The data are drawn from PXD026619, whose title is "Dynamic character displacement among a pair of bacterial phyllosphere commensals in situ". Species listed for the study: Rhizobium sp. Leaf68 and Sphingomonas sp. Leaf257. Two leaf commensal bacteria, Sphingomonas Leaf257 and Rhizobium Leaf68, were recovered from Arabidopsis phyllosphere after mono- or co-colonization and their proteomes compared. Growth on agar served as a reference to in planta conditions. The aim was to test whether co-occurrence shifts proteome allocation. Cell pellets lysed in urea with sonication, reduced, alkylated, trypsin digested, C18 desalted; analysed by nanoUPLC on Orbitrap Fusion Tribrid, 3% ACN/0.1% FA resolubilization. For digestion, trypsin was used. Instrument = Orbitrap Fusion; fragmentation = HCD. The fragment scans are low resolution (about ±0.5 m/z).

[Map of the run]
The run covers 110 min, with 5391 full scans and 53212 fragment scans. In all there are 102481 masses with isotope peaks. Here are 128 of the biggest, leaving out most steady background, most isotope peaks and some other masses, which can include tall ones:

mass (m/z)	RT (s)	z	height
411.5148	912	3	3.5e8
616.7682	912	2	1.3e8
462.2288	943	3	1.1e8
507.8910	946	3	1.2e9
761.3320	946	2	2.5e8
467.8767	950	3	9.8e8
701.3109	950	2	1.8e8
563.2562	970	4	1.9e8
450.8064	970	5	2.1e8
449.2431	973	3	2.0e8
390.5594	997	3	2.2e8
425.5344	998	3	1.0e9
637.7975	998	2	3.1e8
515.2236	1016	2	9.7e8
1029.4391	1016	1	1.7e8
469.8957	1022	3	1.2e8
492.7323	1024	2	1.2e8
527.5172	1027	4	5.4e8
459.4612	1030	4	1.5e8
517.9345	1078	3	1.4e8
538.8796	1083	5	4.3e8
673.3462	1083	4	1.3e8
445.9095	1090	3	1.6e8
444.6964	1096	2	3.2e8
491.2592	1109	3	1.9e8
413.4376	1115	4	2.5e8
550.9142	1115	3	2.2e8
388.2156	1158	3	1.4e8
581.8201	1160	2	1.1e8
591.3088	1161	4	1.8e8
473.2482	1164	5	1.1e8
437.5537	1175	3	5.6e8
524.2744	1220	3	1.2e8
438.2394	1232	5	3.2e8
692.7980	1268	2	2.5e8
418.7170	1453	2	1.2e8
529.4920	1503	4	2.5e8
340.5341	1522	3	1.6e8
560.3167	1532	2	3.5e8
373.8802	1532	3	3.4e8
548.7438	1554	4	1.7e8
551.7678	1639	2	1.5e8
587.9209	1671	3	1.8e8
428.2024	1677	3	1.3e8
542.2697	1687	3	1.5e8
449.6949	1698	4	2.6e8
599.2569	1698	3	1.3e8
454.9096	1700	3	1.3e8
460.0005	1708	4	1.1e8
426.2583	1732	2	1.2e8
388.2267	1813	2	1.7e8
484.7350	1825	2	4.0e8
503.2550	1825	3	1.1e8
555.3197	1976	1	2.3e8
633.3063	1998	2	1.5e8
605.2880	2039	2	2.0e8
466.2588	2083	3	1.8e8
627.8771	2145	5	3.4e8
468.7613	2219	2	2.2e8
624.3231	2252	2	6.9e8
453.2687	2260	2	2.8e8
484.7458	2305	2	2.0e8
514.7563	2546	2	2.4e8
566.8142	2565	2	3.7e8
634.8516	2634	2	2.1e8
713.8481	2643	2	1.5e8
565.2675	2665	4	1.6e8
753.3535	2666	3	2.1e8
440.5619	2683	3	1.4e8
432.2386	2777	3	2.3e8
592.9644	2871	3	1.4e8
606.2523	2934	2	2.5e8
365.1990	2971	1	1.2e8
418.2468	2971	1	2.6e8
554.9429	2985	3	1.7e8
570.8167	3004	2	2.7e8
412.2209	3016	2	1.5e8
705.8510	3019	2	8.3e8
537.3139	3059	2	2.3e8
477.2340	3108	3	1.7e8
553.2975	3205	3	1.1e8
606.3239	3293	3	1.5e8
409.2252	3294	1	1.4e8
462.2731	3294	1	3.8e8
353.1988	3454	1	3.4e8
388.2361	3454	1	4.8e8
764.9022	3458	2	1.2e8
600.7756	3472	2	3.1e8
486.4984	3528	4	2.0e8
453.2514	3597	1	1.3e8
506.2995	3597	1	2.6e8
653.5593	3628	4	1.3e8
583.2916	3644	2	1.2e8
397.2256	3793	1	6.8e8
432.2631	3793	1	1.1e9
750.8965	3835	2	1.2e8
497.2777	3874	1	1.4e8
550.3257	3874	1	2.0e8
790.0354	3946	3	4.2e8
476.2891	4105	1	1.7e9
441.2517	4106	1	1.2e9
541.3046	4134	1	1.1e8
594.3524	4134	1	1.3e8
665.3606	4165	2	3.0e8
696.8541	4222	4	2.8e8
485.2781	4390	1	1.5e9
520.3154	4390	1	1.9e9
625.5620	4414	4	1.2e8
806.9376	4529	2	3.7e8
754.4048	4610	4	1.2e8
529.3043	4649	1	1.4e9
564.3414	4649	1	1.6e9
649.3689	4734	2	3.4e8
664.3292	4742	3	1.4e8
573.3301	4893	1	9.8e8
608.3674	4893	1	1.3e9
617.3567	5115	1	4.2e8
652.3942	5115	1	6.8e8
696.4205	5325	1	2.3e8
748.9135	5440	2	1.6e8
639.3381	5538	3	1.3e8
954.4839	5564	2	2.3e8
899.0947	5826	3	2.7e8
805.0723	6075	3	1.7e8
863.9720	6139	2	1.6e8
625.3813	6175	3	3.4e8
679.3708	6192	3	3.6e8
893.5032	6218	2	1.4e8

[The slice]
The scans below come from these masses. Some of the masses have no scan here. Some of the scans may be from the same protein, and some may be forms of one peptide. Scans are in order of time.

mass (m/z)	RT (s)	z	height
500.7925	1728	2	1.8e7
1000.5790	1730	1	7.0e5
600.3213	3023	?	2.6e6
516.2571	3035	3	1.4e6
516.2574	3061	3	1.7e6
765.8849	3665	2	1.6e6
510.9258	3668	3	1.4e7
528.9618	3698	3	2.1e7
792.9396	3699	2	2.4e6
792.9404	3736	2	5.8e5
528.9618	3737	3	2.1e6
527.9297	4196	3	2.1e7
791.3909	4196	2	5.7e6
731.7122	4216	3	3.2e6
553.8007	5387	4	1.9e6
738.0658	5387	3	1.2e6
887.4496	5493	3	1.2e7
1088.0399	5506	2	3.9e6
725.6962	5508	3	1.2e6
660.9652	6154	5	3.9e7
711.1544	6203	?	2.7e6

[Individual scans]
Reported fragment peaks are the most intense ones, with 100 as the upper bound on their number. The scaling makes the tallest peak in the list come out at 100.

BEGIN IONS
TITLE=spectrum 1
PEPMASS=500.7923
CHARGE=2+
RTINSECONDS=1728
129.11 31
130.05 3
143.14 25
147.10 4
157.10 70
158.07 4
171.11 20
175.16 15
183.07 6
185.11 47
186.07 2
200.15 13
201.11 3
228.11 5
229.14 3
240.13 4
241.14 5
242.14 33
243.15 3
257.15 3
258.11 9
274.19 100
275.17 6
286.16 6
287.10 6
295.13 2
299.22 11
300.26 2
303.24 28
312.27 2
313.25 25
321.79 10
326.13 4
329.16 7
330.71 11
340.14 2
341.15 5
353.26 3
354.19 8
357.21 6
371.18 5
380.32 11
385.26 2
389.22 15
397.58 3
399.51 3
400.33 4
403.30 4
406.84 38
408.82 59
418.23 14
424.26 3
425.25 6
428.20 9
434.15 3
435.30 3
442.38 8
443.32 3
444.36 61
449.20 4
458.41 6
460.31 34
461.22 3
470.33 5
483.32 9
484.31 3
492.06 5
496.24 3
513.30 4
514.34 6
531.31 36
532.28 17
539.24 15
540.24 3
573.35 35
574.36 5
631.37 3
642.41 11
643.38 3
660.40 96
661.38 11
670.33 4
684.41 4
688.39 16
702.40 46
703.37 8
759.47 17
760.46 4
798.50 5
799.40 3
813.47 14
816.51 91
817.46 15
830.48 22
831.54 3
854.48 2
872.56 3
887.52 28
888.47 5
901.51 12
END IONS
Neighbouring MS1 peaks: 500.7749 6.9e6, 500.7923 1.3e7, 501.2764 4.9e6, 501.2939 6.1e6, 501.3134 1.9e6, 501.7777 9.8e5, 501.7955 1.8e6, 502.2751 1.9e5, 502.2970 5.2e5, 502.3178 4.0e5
Call: LAGVELDRK - very strong, 99%
Annotation: {"y5": 660.40, "y7": 816.51, "a2": 157.10, "y8++": 444.36, "y7++": 408.82, "b2": 185.11, "y4": 531.31, "b3": 242.14, "y1-H2O": 129.11, "y2": 303.24, "y8": 887.52, "a4": 313.25, "y6": 759.47, "y4 M+1": 532.28, "y7 M+1": 817.46, "y3": 418.23, "y5++": 330.71, "y5 M+1": 661.38, "y6++": 380.32, "y5-H2O": 642.41, "y2-NH3": 286.16, "y4-NH3": 514.34, "b4": 341.15, "b5": 470.33, "y7-H2O": 798.50, "y8 M+1": 888.47, "y4-H2O": 513.30, "y6 M+1": 760.46, "y1": 147.10, "b8": 854.48}

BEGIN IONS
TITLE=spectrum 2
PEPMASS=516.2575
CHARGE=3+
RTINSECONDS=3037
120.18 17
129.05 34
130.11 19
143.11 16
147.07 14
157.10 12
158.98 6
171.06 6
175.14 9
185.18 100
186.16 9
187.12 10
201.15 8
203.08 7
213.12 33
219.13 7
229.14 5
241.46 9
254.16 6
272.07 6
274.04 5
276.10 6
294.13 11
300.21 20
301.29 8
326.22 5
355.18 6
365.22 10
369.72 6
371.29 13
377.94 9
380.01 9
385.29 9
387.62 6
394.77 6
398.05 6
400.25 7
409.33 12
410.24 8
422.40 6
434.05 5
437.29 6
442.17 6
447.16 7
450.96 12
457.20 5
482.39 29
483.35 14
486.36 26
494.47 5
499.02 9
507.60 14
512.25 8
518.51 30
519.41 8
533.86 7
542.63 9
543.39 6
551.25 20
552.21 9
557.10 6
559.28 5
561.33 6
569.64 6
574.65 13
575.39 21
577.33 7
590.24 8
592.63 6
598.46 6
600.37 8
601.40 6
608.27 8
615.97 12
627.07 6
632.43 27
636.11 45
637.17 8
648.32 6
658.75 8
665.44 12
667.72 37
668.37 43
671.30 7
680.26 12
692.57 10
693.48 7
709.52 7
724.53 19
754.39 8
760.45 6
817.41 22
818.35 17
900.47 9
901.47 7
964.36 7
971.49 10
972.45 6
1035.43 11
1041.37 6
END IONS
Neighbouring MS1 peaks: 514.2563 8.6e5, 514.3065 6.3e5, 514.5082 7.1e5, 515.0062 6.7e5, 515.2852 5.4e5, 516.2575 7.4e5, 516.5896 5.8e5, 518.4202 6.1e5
Call: VLADIAM[Oxidation]HEGEAFK - very strong, 99%
Annotation: {"a2": 185.18, "y12++": 667.72, "y1-H2O": 129.05, "b2": 213.12, "y9++ or b10-H2O++": 518.51, "y11++": 632.43, "y7": 817.41, "y5": 551.25, "y13++": 724.53, "imm. F": 120.18, "y1": 147.07, "y10++": 574.65, "y6": 680.26, "y7++": 409.33, "y2": 294.13, "y9": 1035.43, "y3": 365.22, "b9++": 499.02, "y5 M+1": 552.21, "b5": 512.25, "y8": 964.36}

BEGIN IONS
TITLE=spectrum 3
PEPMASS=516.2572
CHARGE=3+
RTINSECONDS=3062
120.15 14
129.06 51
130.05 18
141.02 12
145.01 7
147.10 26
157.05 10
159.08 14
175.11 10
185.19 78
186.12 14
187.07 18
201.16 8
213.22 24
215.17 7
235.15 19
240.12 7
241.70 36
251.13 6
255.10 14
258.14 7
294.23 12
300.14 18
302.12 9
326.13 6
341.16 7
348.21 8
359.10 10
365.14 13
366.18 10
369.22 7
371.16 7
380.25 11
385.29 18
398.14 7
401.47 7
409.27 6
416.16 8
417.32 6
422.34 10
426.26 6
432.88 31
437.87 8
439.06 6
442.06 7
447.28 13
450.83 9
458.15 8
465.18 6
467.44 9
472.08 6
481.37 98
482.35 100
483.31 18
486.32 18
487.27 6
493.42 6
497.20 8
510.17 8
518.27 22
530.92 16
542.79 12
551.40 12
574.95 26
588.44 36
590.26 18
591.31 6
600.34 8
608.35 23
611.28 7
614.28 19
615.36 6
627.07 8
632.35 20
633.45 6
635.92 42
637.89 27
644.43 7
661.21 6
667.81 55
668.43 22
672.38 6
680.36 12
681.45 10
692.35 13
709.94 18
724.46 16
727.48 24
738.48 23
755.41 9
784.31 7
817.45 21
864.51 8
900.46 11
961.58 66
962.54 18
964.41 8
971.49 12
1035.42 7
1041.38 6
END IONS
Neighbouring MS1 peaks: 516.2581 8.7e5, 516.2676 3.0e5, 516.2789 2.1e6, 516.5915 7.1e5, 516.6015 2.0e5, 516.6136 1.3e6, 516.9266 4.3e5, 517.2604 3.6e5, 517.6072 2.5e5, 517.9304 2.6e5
Same precursor as scan 2 and at about the same time. The peaks in common include that scan's y7, y7++, y8, y9, y10++, y11++, y12++ and y13++.
Call: VLADIAM[Oxidation]HEGEAFK - very strong, 99%
Annotation: {"a2": 185.19, "y12++": 667.81, "y1-H2O": 129.06, "y10++": 574.95, "y1": 147.10, "b2": 213.22, "y9++ or b10-H2O++": 518.27, "y7": 817.45, "y11++": 632.35, "y13++": 724.46, "imm. F": 120.15, "y3": 365.14, "y5": 551.40, "y2": 294.23, "y6": 680.36, "y8": 964.41, "y3-NH3": 348.21, "y9": 1035.42, "y7++": 409.27}

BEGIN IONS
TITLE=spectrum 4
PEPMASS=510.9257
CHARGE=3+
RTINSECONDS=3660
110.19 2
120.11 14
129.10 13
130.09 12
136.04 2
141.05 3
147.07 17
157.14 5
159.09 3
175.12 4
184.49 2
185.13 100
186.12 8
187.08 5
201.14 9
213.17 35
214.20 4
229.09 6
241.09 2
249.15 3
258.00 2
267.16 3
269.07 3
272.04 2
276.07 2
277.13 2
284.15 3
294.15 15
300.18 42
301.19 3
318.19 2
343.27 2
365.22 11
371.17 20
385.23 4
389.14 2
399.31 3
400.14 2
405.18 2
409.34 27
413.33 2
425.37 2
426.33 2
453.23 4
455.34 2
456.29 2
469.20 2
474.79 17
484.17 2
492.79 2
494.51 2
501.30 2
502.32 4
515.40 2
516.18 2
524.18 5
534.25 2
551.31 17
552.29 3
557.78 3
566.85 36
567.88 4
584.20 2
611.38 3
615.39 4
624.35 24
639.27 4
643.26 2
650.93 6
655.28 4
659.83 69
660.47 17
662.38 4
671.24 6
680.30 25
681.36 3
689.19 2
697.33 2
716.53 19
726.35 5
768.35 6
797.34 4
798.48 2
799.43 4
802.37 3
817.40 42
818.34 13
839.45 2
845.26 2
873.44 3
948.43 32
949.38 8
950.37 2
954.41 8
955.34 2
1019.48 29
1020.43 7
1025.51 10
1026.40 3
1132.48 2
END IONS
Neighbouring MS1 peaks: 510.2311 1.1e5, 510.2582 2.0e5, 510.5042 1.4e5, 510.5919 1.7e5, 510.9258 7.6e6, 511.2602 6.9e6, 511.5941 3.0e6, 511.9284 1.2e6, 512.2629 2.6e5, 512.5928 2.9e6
Compared with scan 3, this peptide measures about 15.99 Da lighter. Shared peaks include scan 3's b2, y1, y2, y3, y5, y6, y7 and y7++. Moved by the same mass, divided by the ion's charge: that scan's y8 to 948.43, y9 to 1019.48, y10++ to 566.85, y11++ to 624.35, y12++ to 659.83.
Call: VLADIAMHEGEAFK - very strong, 99%
Annotation: {"a2": 185.13, "y12++": 659.83, "y7": 817.40, "y10++": 566.85, "b2": 213.17, "y8": 948.43, "y9": 1019.48, "y7++": 409.34, "y6": 680.30, "y11++": 624.35, "a4": 371.17, "y13++": 716.53, "y1": 147.07, "y5": 551.31, "y8++": 474.79, "y2": 294.15, "imm. F": 120.11, "y1-H2O": 129.10, "y7 M+1": 818.34, "y3": 365.22, "y8 M+1": 949.38, "y9 M+1": 1020.43, "y6-H2O": 662.38, "y6 M+1": 681.36, "y5 M+1": 552.29, "b4": 399.31, "b3": 284.15, "b8++": 426.33, "y10": 1132.48}

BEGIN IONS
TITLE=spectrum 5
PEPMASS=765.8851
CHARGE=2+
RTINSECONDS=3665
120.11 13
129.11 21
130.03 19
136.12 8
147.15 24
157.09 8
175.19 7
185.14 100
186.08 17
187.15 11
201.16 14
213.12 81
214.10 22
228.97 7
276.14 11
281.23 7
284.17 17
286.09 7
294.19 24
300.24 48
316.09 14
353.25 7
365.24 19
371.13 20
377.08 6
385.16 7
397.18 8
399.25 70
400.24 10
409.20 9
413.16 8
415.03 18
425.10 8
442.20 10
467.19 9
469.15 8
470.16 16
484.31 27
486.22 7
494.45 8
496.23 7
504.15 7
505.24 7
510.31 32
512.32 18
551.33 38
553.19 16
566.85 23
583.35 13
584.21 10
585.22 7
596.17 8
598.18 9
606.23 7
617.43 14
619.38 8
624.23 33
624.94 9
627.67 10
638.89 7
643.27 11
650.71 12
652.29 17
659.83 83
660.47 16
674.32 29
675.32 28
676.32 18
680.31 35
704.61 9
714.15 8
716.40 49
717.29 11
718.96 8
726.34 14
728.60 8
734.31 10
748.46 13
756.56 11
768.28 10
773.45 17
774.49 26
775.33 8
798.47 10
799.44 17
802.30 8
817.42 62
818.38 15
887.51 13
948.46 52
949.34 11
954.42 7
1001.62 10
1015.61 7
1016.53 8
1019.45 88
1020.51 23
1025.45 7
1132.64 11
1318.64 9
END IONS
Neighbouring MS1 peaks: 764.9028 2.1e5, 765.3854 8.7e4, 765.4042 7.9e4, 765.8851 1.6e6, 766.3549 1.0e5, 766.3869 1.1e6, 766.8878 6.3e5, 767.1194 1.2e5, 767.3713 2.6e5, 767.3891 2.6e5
The same neutral mass as scan 4, in a different charge state and at about the same time. The peaks in common include scan 4's y7++, y8, y9, y10, y10++, y11++, y12++ and y13++.
Call: VLADIAMHEGEAFK - very strong, 99%
Annotation: {"a2": 185.14, "y9": 1019.45, "y12++": 659.83, "b2": 213.12, "b4": 399.25, "y7": 817.42, "y8": 948.46, "y13++": 716.40, "y5": 551.33, "y6": 680.31, "y11++": 624.23, "y9++": 510.31, "a5": 484.31, "y1": 147.15, "y2": 294.19, "y10++": 566.85, "y9 M+1": 1020.51, "y1-H2O": 129.11, "y3": 365.24, "b5": 512.32, "b3": 284.17, "y7-H2O": 799.44, "y7 M+1": 818.38, "imm. F": 120.11, "b6": 583.35, "y8 M+1": 949.34, "y10": 1132.64, "y2-H2O": 276.14, "b4 M+1": 400.24, "y7++": 409.20, "y12": 1318.64, "b12++": 619.38}

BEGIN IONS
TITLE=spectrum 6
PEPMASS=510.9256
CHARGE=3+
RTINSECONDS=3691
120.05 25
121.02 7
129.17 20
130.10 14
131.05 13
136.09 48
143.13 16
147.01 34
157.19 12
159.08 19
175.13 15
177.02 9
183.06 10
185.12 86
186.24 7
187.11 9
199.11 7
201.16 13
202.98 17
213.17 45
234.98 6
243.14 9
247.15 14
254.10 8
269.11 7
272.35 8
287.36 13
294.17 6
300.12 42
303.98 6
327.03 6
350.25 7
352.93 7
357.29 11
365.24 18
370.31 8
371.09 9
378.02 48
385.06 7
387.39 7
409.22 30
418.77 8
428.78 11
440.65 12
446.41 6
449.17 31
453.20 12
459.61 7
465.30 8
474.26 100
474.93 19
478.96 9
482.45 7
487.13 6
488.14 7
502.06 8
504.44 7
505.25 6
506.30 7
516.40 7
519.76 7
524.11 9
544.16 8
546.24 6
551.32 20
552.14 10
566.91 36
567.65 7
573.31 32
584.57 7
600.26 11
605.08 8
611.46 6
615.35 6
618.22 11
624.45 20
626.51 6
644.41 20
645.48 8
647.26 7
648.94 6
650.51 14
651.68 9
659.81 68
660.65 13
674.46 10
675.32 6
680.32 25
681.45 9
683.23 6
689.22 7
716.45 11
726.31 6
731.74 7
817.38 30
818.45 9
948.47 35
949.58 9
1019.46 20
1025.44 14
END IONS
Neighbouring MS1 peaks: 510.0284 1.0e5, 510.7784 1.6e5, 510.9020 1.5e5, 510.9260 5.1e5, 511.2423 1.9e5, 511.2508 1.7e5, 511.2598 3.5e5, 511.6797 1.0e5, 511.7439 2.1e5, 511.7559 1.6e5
The same precursor as scan 4. Recurring here: scan 4's y7++, y8, y8++, y9, y10++, y11++, y12++ and y13++.
Call: VLADIAMHEGEAFK - very strong, 99%
Annotation: {"a2": 185.12, "y12++": 659.81, "b2": 213.17, "y10++": 566.91, "y8": 948.47, "y1": 147.01, "y7": 817.38, "y7++": 409.22, "y6": 680.32, "imm. F": 120.05, "y11++": 624.45, "y5": 551.32, "y9": 1019.46, "y8++": 474.93, "y3": 365.24, "y13++": 716.45, "y8 M+1": 949.58, "y7 M+1": 818.45, "y6 M+1": 681.45, "y2": 294.17}

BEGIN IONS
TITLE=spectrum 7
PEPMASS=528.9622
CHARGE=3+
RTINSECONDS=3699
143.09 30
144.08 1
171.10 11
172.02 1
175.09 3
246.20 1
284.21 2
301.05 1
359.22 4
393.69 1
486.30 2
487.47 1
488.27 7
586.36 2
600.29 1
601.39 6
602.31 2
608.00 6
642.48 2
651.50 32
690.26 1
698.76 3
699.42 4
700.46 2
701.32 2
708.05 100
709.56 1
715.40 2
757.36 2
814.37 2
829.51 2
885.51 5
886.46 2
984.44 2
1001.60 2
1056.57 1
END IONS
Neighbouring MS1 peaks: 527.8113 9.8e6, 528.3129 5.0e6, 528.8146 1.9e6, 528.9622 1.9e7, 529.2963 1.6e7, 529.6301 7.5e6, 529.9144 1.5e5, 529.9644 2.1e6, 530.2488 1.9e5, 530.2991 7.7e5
Call: AVLSGRGDEVLELAR - very strong, 99%
Annotation: {"y13++": 708.05, "y12++": 651.50, "a2": 143.09, "b2": 171.10, "y4": 488.27, "y11++": 608.00, "y5": 601.39, "b9": 885.51, "y3": 359.22, "y1": 175.09, "b9 M+1": 886.46, "y7": 829.51, "y9": 1001.60, "y5 M+1": 602.31, "b3": 284.21}

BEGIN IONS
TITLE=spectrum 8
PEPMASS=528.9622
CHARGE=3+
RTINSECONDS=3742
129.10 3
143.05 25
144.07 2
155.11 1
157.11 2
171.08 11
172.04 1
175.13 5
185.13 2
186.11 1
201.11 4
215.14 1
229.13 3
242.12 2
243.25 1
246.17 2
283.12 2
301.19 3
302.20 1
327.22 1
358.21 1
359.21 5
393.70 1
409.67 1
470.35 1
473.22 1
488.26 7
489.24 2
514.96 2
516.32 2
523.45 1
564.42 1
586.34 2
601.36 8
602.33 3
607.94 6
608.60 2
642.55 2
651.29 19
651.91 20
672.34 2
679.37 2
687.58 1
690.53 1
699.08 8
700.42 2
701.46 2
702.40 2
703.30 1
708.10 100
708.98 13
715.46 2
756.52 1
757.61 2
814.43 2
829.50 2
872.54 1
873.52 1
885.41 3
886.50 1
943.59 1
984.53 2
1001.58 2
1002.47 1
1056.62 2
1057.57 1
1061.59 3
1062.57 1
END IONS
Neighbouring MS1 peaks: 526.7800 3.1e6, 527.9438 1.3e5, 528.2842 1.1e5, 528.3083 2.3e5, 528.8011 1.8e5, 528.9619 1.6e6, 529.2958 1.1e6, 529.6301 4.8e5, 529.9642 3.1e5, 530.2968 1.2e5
The same precursor as scan 7. Shared peaks include scan 7's y1, y3, y4, y5, y7, y11++, y12++ and y13++.
Call: AVLSGRGDEVLELAR - very strong, 99%
Annotation: {"y13++": 708.10, "a2 or b3++": 143.05, "y12++": 651.29, "b2": 171.08, "y13-H2O++": 699.08, "y5": 601.36, "y4": 488.26, "y11++": 607.94, "y3": 359.21, "y1": 175.13, "y5++": 301.19, "y5 M+1": 602.33, "b9": 885.41, "y2-NH3": 229.13, "y7": 829.50, "y6": 700.42, "y2": 246.17, "y14++": 757.61, "y4 M+1": 489.24, "b9 M+1": 886.50}

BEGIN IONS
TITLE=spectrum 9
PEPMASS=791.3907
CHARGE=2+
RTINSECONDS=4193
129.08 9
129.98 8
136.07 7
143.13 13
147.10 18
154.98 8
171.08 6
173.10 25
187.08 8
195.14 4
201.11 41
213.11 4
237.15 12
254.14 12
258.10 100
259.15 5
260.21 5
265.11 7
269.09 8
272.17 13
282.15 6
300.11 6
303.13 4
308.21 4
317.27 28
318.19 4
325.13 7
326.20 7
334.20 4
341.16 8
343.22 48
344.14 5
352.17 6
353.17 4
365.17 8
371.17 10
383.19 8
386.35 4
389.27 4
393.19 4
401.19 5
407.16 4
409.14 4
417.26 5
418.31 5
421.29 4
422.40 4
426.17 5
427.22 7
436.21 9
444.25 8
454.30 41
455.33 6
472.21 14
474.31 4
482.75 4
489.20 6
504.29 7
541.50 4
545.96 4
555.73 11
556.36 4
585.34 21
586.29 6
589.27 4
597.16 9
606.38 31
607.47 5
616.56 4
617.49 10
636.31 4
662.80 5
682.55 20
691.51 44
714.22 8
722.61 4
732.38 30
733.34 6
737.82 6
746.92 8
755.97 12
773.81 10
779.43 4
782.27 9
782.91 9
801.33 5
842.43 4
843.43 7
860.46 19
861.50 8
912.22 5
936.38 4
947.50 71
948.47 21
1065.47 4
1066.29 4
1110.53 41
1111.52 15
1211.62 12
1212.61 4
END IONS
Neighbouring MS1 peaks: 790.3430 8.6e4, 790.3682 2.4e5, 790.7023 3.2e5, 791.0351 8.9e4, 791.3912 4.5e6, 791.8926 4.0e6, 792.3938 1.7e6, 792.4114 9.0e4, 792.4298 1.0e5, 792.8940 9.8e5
Call: AEGLTYSQFMHGLK - very strong, 99%
Annotation: {"b3": 258.10, "y8": 947.50, "a4": 343.22, "y12++": 691.51, "y9": 1110.53, "b2": 201.11, "y4": 454.30, "y10++": 606.38, "y6": 732.38, "y3": 317.27, "a2": 173.10, "y5": 585.34, "y8 M+1": 948.47, "y12-H2O++": 682.55, "y7": 860.46, "y1": 147.10, "b5": 472.21, "y13++": 755.97, "y10": 1211.62, "y9++": 555.73, "b4": 371.17, "precursor-H2O++": 782.27, "y4-H2O": 436.21, "y1-H2O": 129.08, "y7 M+1": 861.50, "y13-H2O++": 746.92, "a5": 444.25, "y7-NH3": 843.43, "imm. Y": 136.07, "y5 M+1": 586.29, "y6 M+1": 733.34, "y4 M+1": 455.33, "y2": 260.21, "y10 M+1": 1212.61, "y7-H2O": 842.43}

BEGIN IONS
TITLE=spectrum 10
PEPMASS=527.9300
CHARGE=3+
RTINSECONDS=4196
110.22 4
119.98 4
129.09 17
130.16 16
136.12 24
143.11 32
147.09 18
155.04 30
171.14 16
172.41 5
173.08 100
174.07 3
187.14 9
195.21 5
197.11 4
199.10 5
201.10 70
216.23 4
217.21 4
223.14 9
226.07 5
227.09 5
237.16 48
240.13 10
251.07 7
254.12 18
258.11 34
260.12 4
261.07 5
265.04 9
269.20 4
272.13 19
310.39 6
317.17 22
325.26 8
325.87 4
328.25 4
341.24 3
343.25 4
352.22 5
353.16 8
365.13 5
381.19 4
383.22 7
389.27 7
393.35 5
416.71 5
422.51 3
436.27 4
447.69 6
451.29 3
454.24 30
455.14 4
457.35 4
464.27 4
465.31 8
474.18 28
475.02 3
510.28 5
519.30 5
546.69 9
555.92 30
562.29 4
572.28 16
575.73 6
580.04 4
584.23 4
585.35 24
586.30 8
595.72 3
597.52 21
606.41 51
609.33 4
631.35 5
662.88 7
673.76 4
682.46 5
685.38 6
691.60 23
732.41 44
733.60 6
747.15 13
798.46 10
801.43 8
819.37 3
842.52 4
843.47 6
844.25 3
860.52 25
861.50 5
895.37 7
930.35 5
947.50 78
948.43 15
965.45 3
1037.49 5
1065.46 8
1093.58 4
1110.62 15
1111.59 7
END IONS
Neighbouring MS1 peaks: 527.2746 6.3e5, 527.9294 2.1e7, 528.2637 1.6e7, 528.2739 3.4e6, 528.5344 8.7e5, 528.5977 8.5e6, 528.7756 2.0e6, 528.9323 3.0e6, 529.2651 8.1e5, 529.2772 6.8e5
Same neutral mass as scan 9, in a different charge state and at about the same time. Recurring here: scan 9's y4, y5, y6, y7, y8, y9, y10++ and y12++.
Call: AEGLTYSQFMHGLK - very strong, 99%
Annotation: {"a2": 173.08, "y8": 947.50, "b2": 201.10, "y10++": 606.41, "y6": 732.41, "b3": 258.11, "y4": 454.24, "y9++ or b10-H2O++": 555.92, "y8++": 474.18, "y7": 860.52, "imm. Y": 136.12, "y5": 585.35, "y12++": 691.60, "y3": 317.17, "y10-H2O++": 597.52, "y1": 147.09, "y1-H2O": 129.09, "y9": 1110.62, "y8 M+1": 948.43, "b3-H2O": 240.13, "y5 M+1": 586.30, "y8-H2O++": 465.31, "y11++": 662.88, "y9 M+1": 1111.59, "y6 M+1": 733.60, "y7 M+1": 861.50, "y4 M+1": 455.14, "y2": 260.12}

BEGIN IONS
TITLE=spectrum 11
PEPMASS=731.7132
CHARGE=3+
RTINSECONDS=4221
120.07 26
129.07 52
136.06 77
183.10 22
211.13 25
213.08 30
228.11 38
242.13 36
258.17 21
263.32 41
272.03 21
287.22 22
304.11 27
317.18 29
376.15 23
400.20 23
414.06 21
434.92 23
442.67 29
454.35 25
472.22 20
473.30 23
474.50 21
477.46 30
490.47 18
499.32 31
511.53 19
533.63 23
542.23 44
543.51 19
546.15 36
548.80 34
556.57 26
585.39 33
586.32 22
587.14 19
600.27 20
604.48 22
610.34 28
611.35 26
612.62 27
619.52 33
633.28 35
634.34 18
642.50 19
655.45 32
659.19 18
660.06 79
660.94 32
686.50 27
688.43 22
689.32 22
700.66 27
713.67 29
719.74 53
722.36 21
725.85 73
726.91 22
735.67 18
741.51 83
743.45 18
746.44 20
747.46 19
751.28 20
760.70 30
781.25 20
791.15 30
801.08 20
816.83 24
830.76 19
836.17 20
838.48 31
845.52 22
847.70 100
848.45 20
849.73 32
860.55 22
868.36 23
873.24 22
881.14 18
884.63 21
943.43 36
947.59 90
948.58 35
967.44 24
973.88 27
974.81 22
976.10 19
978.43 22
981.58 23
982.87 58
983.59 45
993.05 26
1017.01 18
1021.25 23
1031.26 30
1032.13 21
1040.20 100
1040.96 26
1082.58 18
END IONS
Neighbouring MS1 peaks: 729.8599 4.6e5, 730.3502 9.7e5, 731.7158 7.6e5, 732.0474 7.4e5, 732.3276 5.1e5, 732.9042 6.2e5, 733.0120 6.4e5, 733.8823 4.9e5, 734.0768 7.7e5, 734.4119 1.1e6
Call: INAGVRAEGLTYSQFMHGLK via the M+1 peak - strong, 95%
Annotation: {"y19++": 1040.20, "y8 or y17++": 947.59, "imm. Y": 136.06, "y18++": 982.87, "y1-H2O": 129.07, "b11++": 542.23, "b2": 228.11, "y5": 585.39, "y3": 317.18, "imm. F": 120.07, "b2-NH3": 211.13, "y4": 454.35, "b10": 981.58, "b9++": 434.92, "y7": 860.55, "b11": 1082.58}

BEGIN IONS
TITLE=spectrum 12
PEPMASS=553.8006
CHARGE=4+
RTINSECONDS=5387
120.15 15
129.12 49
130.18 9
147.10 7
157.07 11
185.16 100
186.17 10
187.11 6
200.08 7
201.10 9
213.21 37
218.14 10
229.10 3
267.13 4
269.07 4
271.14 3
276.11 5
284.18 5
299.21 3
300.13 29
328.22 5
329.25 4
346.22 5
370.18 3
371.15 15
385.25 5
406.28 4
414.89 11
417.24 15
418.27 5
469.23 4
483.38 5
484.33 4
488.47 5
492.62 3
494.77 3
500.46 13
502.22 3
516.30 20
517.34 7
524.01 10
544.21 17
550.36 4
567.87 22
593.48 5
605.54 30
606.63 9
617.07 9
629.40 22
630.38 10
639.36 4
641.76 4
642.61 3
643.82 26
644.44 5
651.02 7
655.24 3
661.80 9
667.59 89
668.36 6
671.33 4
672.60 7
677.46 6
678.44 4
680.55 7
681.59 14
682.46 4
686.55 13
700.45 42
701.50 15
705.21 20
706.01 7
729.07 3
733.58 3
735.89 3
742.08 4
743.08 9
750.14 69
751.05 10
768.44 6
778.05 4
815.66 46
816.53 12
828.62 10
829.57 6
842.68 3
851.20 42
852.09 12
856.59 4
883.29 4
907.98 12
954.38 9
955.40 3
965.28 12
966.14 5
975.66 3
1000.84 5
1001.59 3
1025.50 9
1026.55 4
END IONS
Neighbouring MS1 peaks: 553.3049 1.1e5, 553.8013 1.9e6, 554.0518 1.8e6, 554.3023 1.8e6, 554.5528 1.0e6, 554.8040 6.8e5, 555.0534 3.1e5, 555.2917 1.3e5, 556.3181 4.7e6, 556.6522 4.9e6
Relative to scan 5, this peptide measures about 681.42 Da heavier. Shared peaks include that scan's b2, b3 and y1. Shifted by that mass, divided by the ion's charge: scan 5's y2 to 975.66 (y9 here), y7++ to 750.14 (y14++ here), y9++ to 851.20 (y16++ here), y10++ to 907.98 (y17++ here), y11++ to 965.28 (y18++ here).
Call: VLADIAMHEGEAFKAIVAQAK - very strong, 99%
Annotation: {"a2": 185.16, "y19+++": 667.59, "y14++": 750.14, "y1-H2O": 129.12, "y15++": 815.66, "y16++": 851.20, "y7": 700.45, "b2": 213.21, "y17+++": 605.54, "y18+++": 643.82, "y16+++": 567.87, "y6": 629.40, "y20+++": 705.21, "y5": 516.30, "y15+++": 544.21, "y7 M+1": 701.50, "y4": 417.24, "imm. F": 120.15, "y13++": 681.59, "y14+++": 500.46, "y17++": 907.98, "y18++": 965.28, "y8++": 414.89, "y8": 828.62, "y10++": 524.01, "y2": 218.14, "y6 M+1": 630.38, "y12++": 617.07, "y2-NH3": 201.10, "y1": 147.10, "y5 M+1": 517.34, "y8 M+1": 829.57, "b3": 284.18, "y4 M+1": 418.27, "y3-H2O": 328.22, "y3": 346.22, "y9": 975.66}

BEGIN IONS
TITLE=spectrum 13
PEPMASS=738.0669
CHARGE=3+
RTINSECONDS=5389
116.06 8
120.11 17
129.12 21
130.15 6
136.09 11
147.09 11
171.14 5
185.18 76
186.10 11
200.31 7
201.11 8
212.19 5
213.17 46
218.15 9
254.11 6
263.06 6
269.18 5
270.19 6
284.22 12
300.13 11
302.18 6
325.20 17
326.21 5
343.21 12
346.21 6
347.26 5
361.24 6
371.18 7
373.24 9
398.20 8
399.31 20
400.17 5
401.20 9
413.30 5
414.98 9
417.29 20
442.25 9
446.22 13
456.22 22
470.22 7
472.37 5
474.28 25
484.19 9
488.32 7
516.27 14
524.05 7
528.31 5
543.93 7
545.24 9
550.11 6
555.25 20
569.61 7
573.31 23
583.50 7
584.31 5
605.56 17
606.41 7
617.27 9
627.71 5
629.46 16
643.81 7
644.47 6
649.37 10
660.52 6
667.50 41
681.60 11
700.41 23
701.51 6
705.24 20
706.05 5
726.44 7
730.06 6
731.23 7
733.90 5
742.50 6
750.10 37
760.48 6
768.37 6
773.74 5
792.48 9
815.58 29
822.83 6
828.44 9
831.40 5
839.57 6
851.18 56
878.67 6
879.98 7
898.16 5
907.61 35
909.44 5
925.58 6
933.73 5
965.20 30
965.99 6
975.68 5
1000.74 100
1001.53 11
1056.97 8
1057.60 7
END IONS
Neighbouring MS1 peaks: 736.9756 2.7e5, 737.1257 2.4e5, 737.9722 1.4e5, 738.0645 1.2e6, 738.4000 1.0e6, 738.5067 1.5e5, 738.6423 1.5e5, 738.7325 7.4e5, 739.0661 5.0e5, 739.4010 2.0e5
Same neutral mass as scan 12, in a different charge state and at about the same time. The peaks in common include that scan's y14++, y15++, y16++, y17++, y17+++, y18++, y19+++ and y20+++.
Call: VLADIAMHEGEAFKAIVAQAK - very strong, 99%
Annotation: {"y19++": 1000.74, "a2": 185.18, "y16++": 851.18, "b2": 213.17, "y19+++": 667.50, "y14++": 750.10, "y17++": 907.61, "y18++": 965.20, "y15++": 815.58, "y7": 700.41, "y1-H2O": 129.12, "y4": 417.29, "y20+++": 705.24, "b4 or y4-H2O": 399.31, "y17+++": 605.56, "imm. F": 120.11, "y6": 629.46, "y5": 516.27, "b3": 284.22, "y13++": 681.60, "y1": 147.09, "y8++": 414.98, "y2": 218.15, "b15++": 792.48, "y8": 828.44, "y2-NH3": 201.11, "y20++": 1056.97, "b6": 583.50, "y9++": 488.32, "y7 M+1": 701.51, "y3": 346.21, "y9": 975.68}

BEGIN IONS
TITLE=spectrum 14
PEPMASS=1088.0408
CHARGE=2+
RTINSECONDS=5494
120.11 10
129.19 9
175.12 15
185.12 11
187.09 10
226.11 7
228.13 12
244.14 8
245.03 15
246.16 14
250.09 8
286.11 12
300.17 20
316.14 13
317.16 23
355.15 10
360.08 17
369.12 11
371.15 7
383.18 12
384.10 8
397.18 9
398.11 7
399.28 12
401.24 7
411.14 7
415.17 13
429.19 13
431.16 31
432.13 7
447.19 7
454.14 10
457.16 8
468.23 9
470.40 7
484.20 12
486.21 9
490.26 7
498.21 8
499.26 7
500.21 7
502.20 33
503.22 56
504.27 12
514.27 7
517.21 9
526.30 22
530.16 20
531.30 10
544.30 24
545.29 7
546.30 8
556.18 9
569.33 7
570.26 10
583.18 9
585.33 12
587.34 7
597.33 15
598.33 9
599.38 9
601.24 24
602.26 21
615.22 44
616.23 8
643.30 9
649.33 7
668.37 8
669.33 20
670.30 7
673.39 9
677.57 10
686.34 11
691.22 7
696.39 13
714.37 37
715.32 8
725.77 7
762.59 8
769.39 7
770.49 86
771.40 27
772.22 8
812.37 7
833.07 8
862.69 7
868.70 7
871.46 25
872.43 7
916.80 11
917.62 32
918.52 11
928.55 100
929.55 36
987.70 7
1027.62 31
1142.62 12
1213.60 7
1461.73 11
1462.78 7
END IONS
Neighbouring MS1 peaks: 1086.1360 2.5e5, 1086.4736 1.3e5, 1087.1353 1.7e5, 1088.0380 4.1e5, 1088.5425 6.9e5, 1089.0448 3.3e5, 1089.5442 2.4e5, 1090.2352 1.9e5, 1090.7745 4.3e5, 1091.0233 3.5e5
Call: LADEDAVFTADVGTPAVWAAR - very strong, 99%
Annotation: {"y9": 928.55, "y7": 770.49, "y4": 503.22, "b6": 615.22, "b7": 714.37, "y9 M+1": 929.55, "y10": 1027.62, "y7 M+1": 771.40, "y8": 871.46, "b5": 544.30, "y3": 317.16, "b5-H2O": 526.30, "b3": 300.17, "b6-H2O": 597.33, "y1": 175.12, "y2": 246.16, "b4": 429.19, "b7-H2O": 696.39, "y5-NH3": 585.33, "y11": 1142.62, "y4 M+1": 504.27, "y2-H2O": 228.13, "b2": 185.12, "y14": 1461.73, "a7": 686.34, "imm. F": 120.11, "y6": 673.39, "y4-NH3": 486.21, "b6 M+1": 616.23, "b7 M+1": 715.32, "a4": 401.24, "a6": 587.34, "y8 M+1": 872.43, "y10++": 514.27, "y12": 1213.60, "b5 M+1": 545.29, "b4-H2O": 411.14, "y14 M+1": 1462.78}

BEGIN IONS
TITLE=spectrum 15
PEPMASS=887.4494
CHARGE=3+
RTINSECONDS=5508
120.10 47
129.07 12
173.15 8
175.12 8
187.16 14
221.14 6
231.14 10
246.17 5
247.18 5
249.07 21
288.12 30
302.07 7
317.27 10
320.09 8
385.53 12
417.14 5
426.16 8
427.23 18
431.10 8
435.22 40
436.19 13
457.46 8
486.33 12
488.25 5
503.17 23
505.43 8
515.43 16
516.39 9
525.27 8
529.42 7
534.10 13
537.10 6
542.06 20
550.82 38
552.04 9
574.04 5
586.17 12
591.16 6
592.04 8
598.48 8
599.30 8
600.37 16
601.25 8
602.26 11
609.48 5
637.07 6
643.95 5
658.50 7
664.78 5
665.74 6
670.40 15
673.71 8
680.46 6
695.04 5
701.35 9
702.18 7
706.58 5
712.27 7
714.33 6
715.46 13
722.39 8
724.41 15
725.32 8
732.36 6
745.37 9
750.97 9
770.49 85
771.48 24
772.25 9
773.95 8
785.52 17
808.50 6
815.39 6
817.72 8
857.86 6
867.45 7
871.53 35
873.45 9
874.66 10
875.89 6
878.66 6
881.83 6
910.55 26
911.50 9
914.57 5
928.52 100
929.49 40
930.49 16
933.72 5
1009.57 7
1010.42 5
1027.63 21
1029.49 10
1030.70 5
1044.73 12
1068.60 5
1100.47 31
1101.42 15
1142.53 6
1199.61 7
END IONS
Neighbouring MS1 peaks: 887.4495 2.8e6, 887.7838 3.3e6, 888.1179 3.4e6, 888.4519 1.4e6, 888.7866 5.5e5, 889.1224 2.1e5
Against scan 14, the neutral mass is about 485.26 Da heavier. The peaks in common include that scan's y2, y3, y4, y7, y8, y9, y10 and y11. Moved by the same mass: that scan's b2 to 670.40 (b6 here), b3 to 785.52 (b7 here), b4 to 914.57 (b8 here), b5 to 1029.49 (b9 here), b6 to 1100.47 (b10 here).
Call: TIDRLADEDAVFTADVGTPAVWAAR - very strong, 99%
Annotation: {"y9": 928.52, "y7": 770.49, "imm. F": 120.10, "y9 M+1": 929.49, "b10++": 550.82, "y8": 871.53, "b10": 1100.47, "y9-H2O": 910.55, "y7 M+1": 771.48, "y4": 503.17, "y10": 1027.63, "b7": 785.52, "b11++": 600.37, "b9++": 515.43, "b6": 670.40, "b13++": 724.41, "b10 M+1": 1101.42, "a2": 187.16, "b13-H2O++": 715.46, "b4": 486.33, "y5": 602.26, "b9": 1029.49, "y3": 317.27, "b14-H2O++": 750.97, "y12-H2O++": 598.48, "y1": 175.12, "b11": 1199.61, "y10-H2O": 1009.57, "y11": 1142.53, "b8": 914.57, "y10-H2O M+1": 1010.42, "y2": 246.17}

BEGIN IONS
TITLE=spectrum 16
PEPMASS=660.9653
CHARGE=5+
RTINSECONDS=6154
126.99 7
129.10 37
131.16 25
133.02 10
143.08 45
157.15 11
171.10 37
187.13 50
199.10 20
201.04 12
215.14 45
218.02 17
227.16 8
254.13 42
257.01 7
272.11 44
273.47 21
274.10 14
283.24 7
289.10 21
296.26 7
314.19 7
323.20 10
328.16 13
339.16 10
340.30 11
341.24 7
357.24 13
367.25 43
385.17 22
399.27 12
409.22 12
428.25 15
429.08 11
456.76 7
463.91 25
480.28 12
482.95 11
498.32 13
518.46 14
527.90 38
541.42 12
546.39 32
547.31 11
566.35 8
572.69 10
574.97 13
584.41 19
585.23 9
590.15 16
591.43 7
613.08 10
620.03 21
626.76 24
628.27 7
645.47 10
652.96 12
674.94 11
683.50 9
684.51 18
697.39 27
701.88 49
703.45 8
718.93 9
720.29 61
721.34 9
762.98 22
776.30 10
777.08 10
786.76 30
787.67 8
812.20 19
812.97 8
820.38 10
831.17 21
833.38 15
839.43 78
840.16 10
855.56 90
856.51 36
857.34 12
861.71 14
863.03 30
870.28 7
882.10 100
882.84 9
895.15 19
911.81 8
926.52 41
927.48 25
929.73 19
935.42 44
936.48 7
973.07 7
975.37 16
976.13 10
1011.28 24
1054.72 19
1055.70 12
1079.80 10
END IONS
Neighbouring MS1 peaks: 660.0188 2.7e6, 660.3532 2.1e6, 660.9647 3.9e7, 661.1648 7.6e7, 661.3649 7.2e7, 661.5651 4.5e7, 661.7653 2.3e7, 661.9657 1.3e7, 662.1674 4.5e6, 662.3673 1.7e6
Call: no reliable match

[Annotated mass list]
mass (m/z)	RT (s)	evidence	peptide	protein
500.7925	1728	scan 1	LAGVELDRK	rplT
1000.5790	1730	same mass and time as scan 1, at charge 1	LAGVELDRK	rplT
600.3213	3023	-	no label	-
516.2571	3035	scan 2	VLADIAM[Oxidation]HEGEAFK	rplT
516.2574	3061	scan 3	VLADIAM[Oxidation]HEGEAFK	rplT
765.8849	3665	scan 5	VLADIAMHEGEAFK	rplT
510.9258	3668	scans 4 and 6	VLADIAMHEGEAFK	rplT
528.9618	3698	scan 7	AVLSGRGDEVLELAR	a variant or close relative of poxB
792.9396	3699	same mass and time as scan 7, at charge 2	AVLSGRGDEVLELAR	a variant or close relative of poxB
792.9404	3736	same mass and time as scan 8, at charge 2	AVLSGRGDEVLELAR	a variant or close relative of poxB
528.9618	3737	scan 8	AVLSGRGDEVLELAR	a variant or close relative of poxB
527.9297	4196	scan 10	AEGLTYSQFMHGLK	rplT
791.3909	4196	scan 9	AEGLTYSQFMHGLK	rplT
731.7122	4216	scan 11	INAGVRAEGLTYSQFMHGLK via the M+1 peak	rplT
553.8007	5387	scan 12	VLADIAMHEGEAFKAIVAQAK	rplT
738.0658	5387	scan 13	VLADIAMHEGEAFKAIVAQAK	rplT
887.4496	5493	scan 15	TIDRLADEDAVFTADVGTPAVWAAR	a variant or close relative of poxB
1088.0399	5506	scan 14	LADEDAVFTADVGTPAVWAAR	a variant or close relative of poxB
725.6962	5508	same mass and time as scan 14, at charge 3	LADEDAVFTADVGTPAVWAAR	a variant or close relative of poxB
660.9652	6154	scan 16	no label	-
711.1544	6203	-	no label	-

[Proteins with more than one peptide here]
- Scans 1, 2, 3, 4, 5, 6, 9, 10, 11, 12 and 13: 5 peptides of Large ribosomal subunit protein bL20 (rplT, A0A147JBG1, Sphingomonas sanguinis). These scans cover residues 65-114 of its 121 residues.
- Scans 7, 8, 14 and 15: 3 peptides of Pyruvate dehydrogenase [ubiquinone] (poxB, A0ABU5LSY9, Sphingomonas sanguinis) or of its close relatives.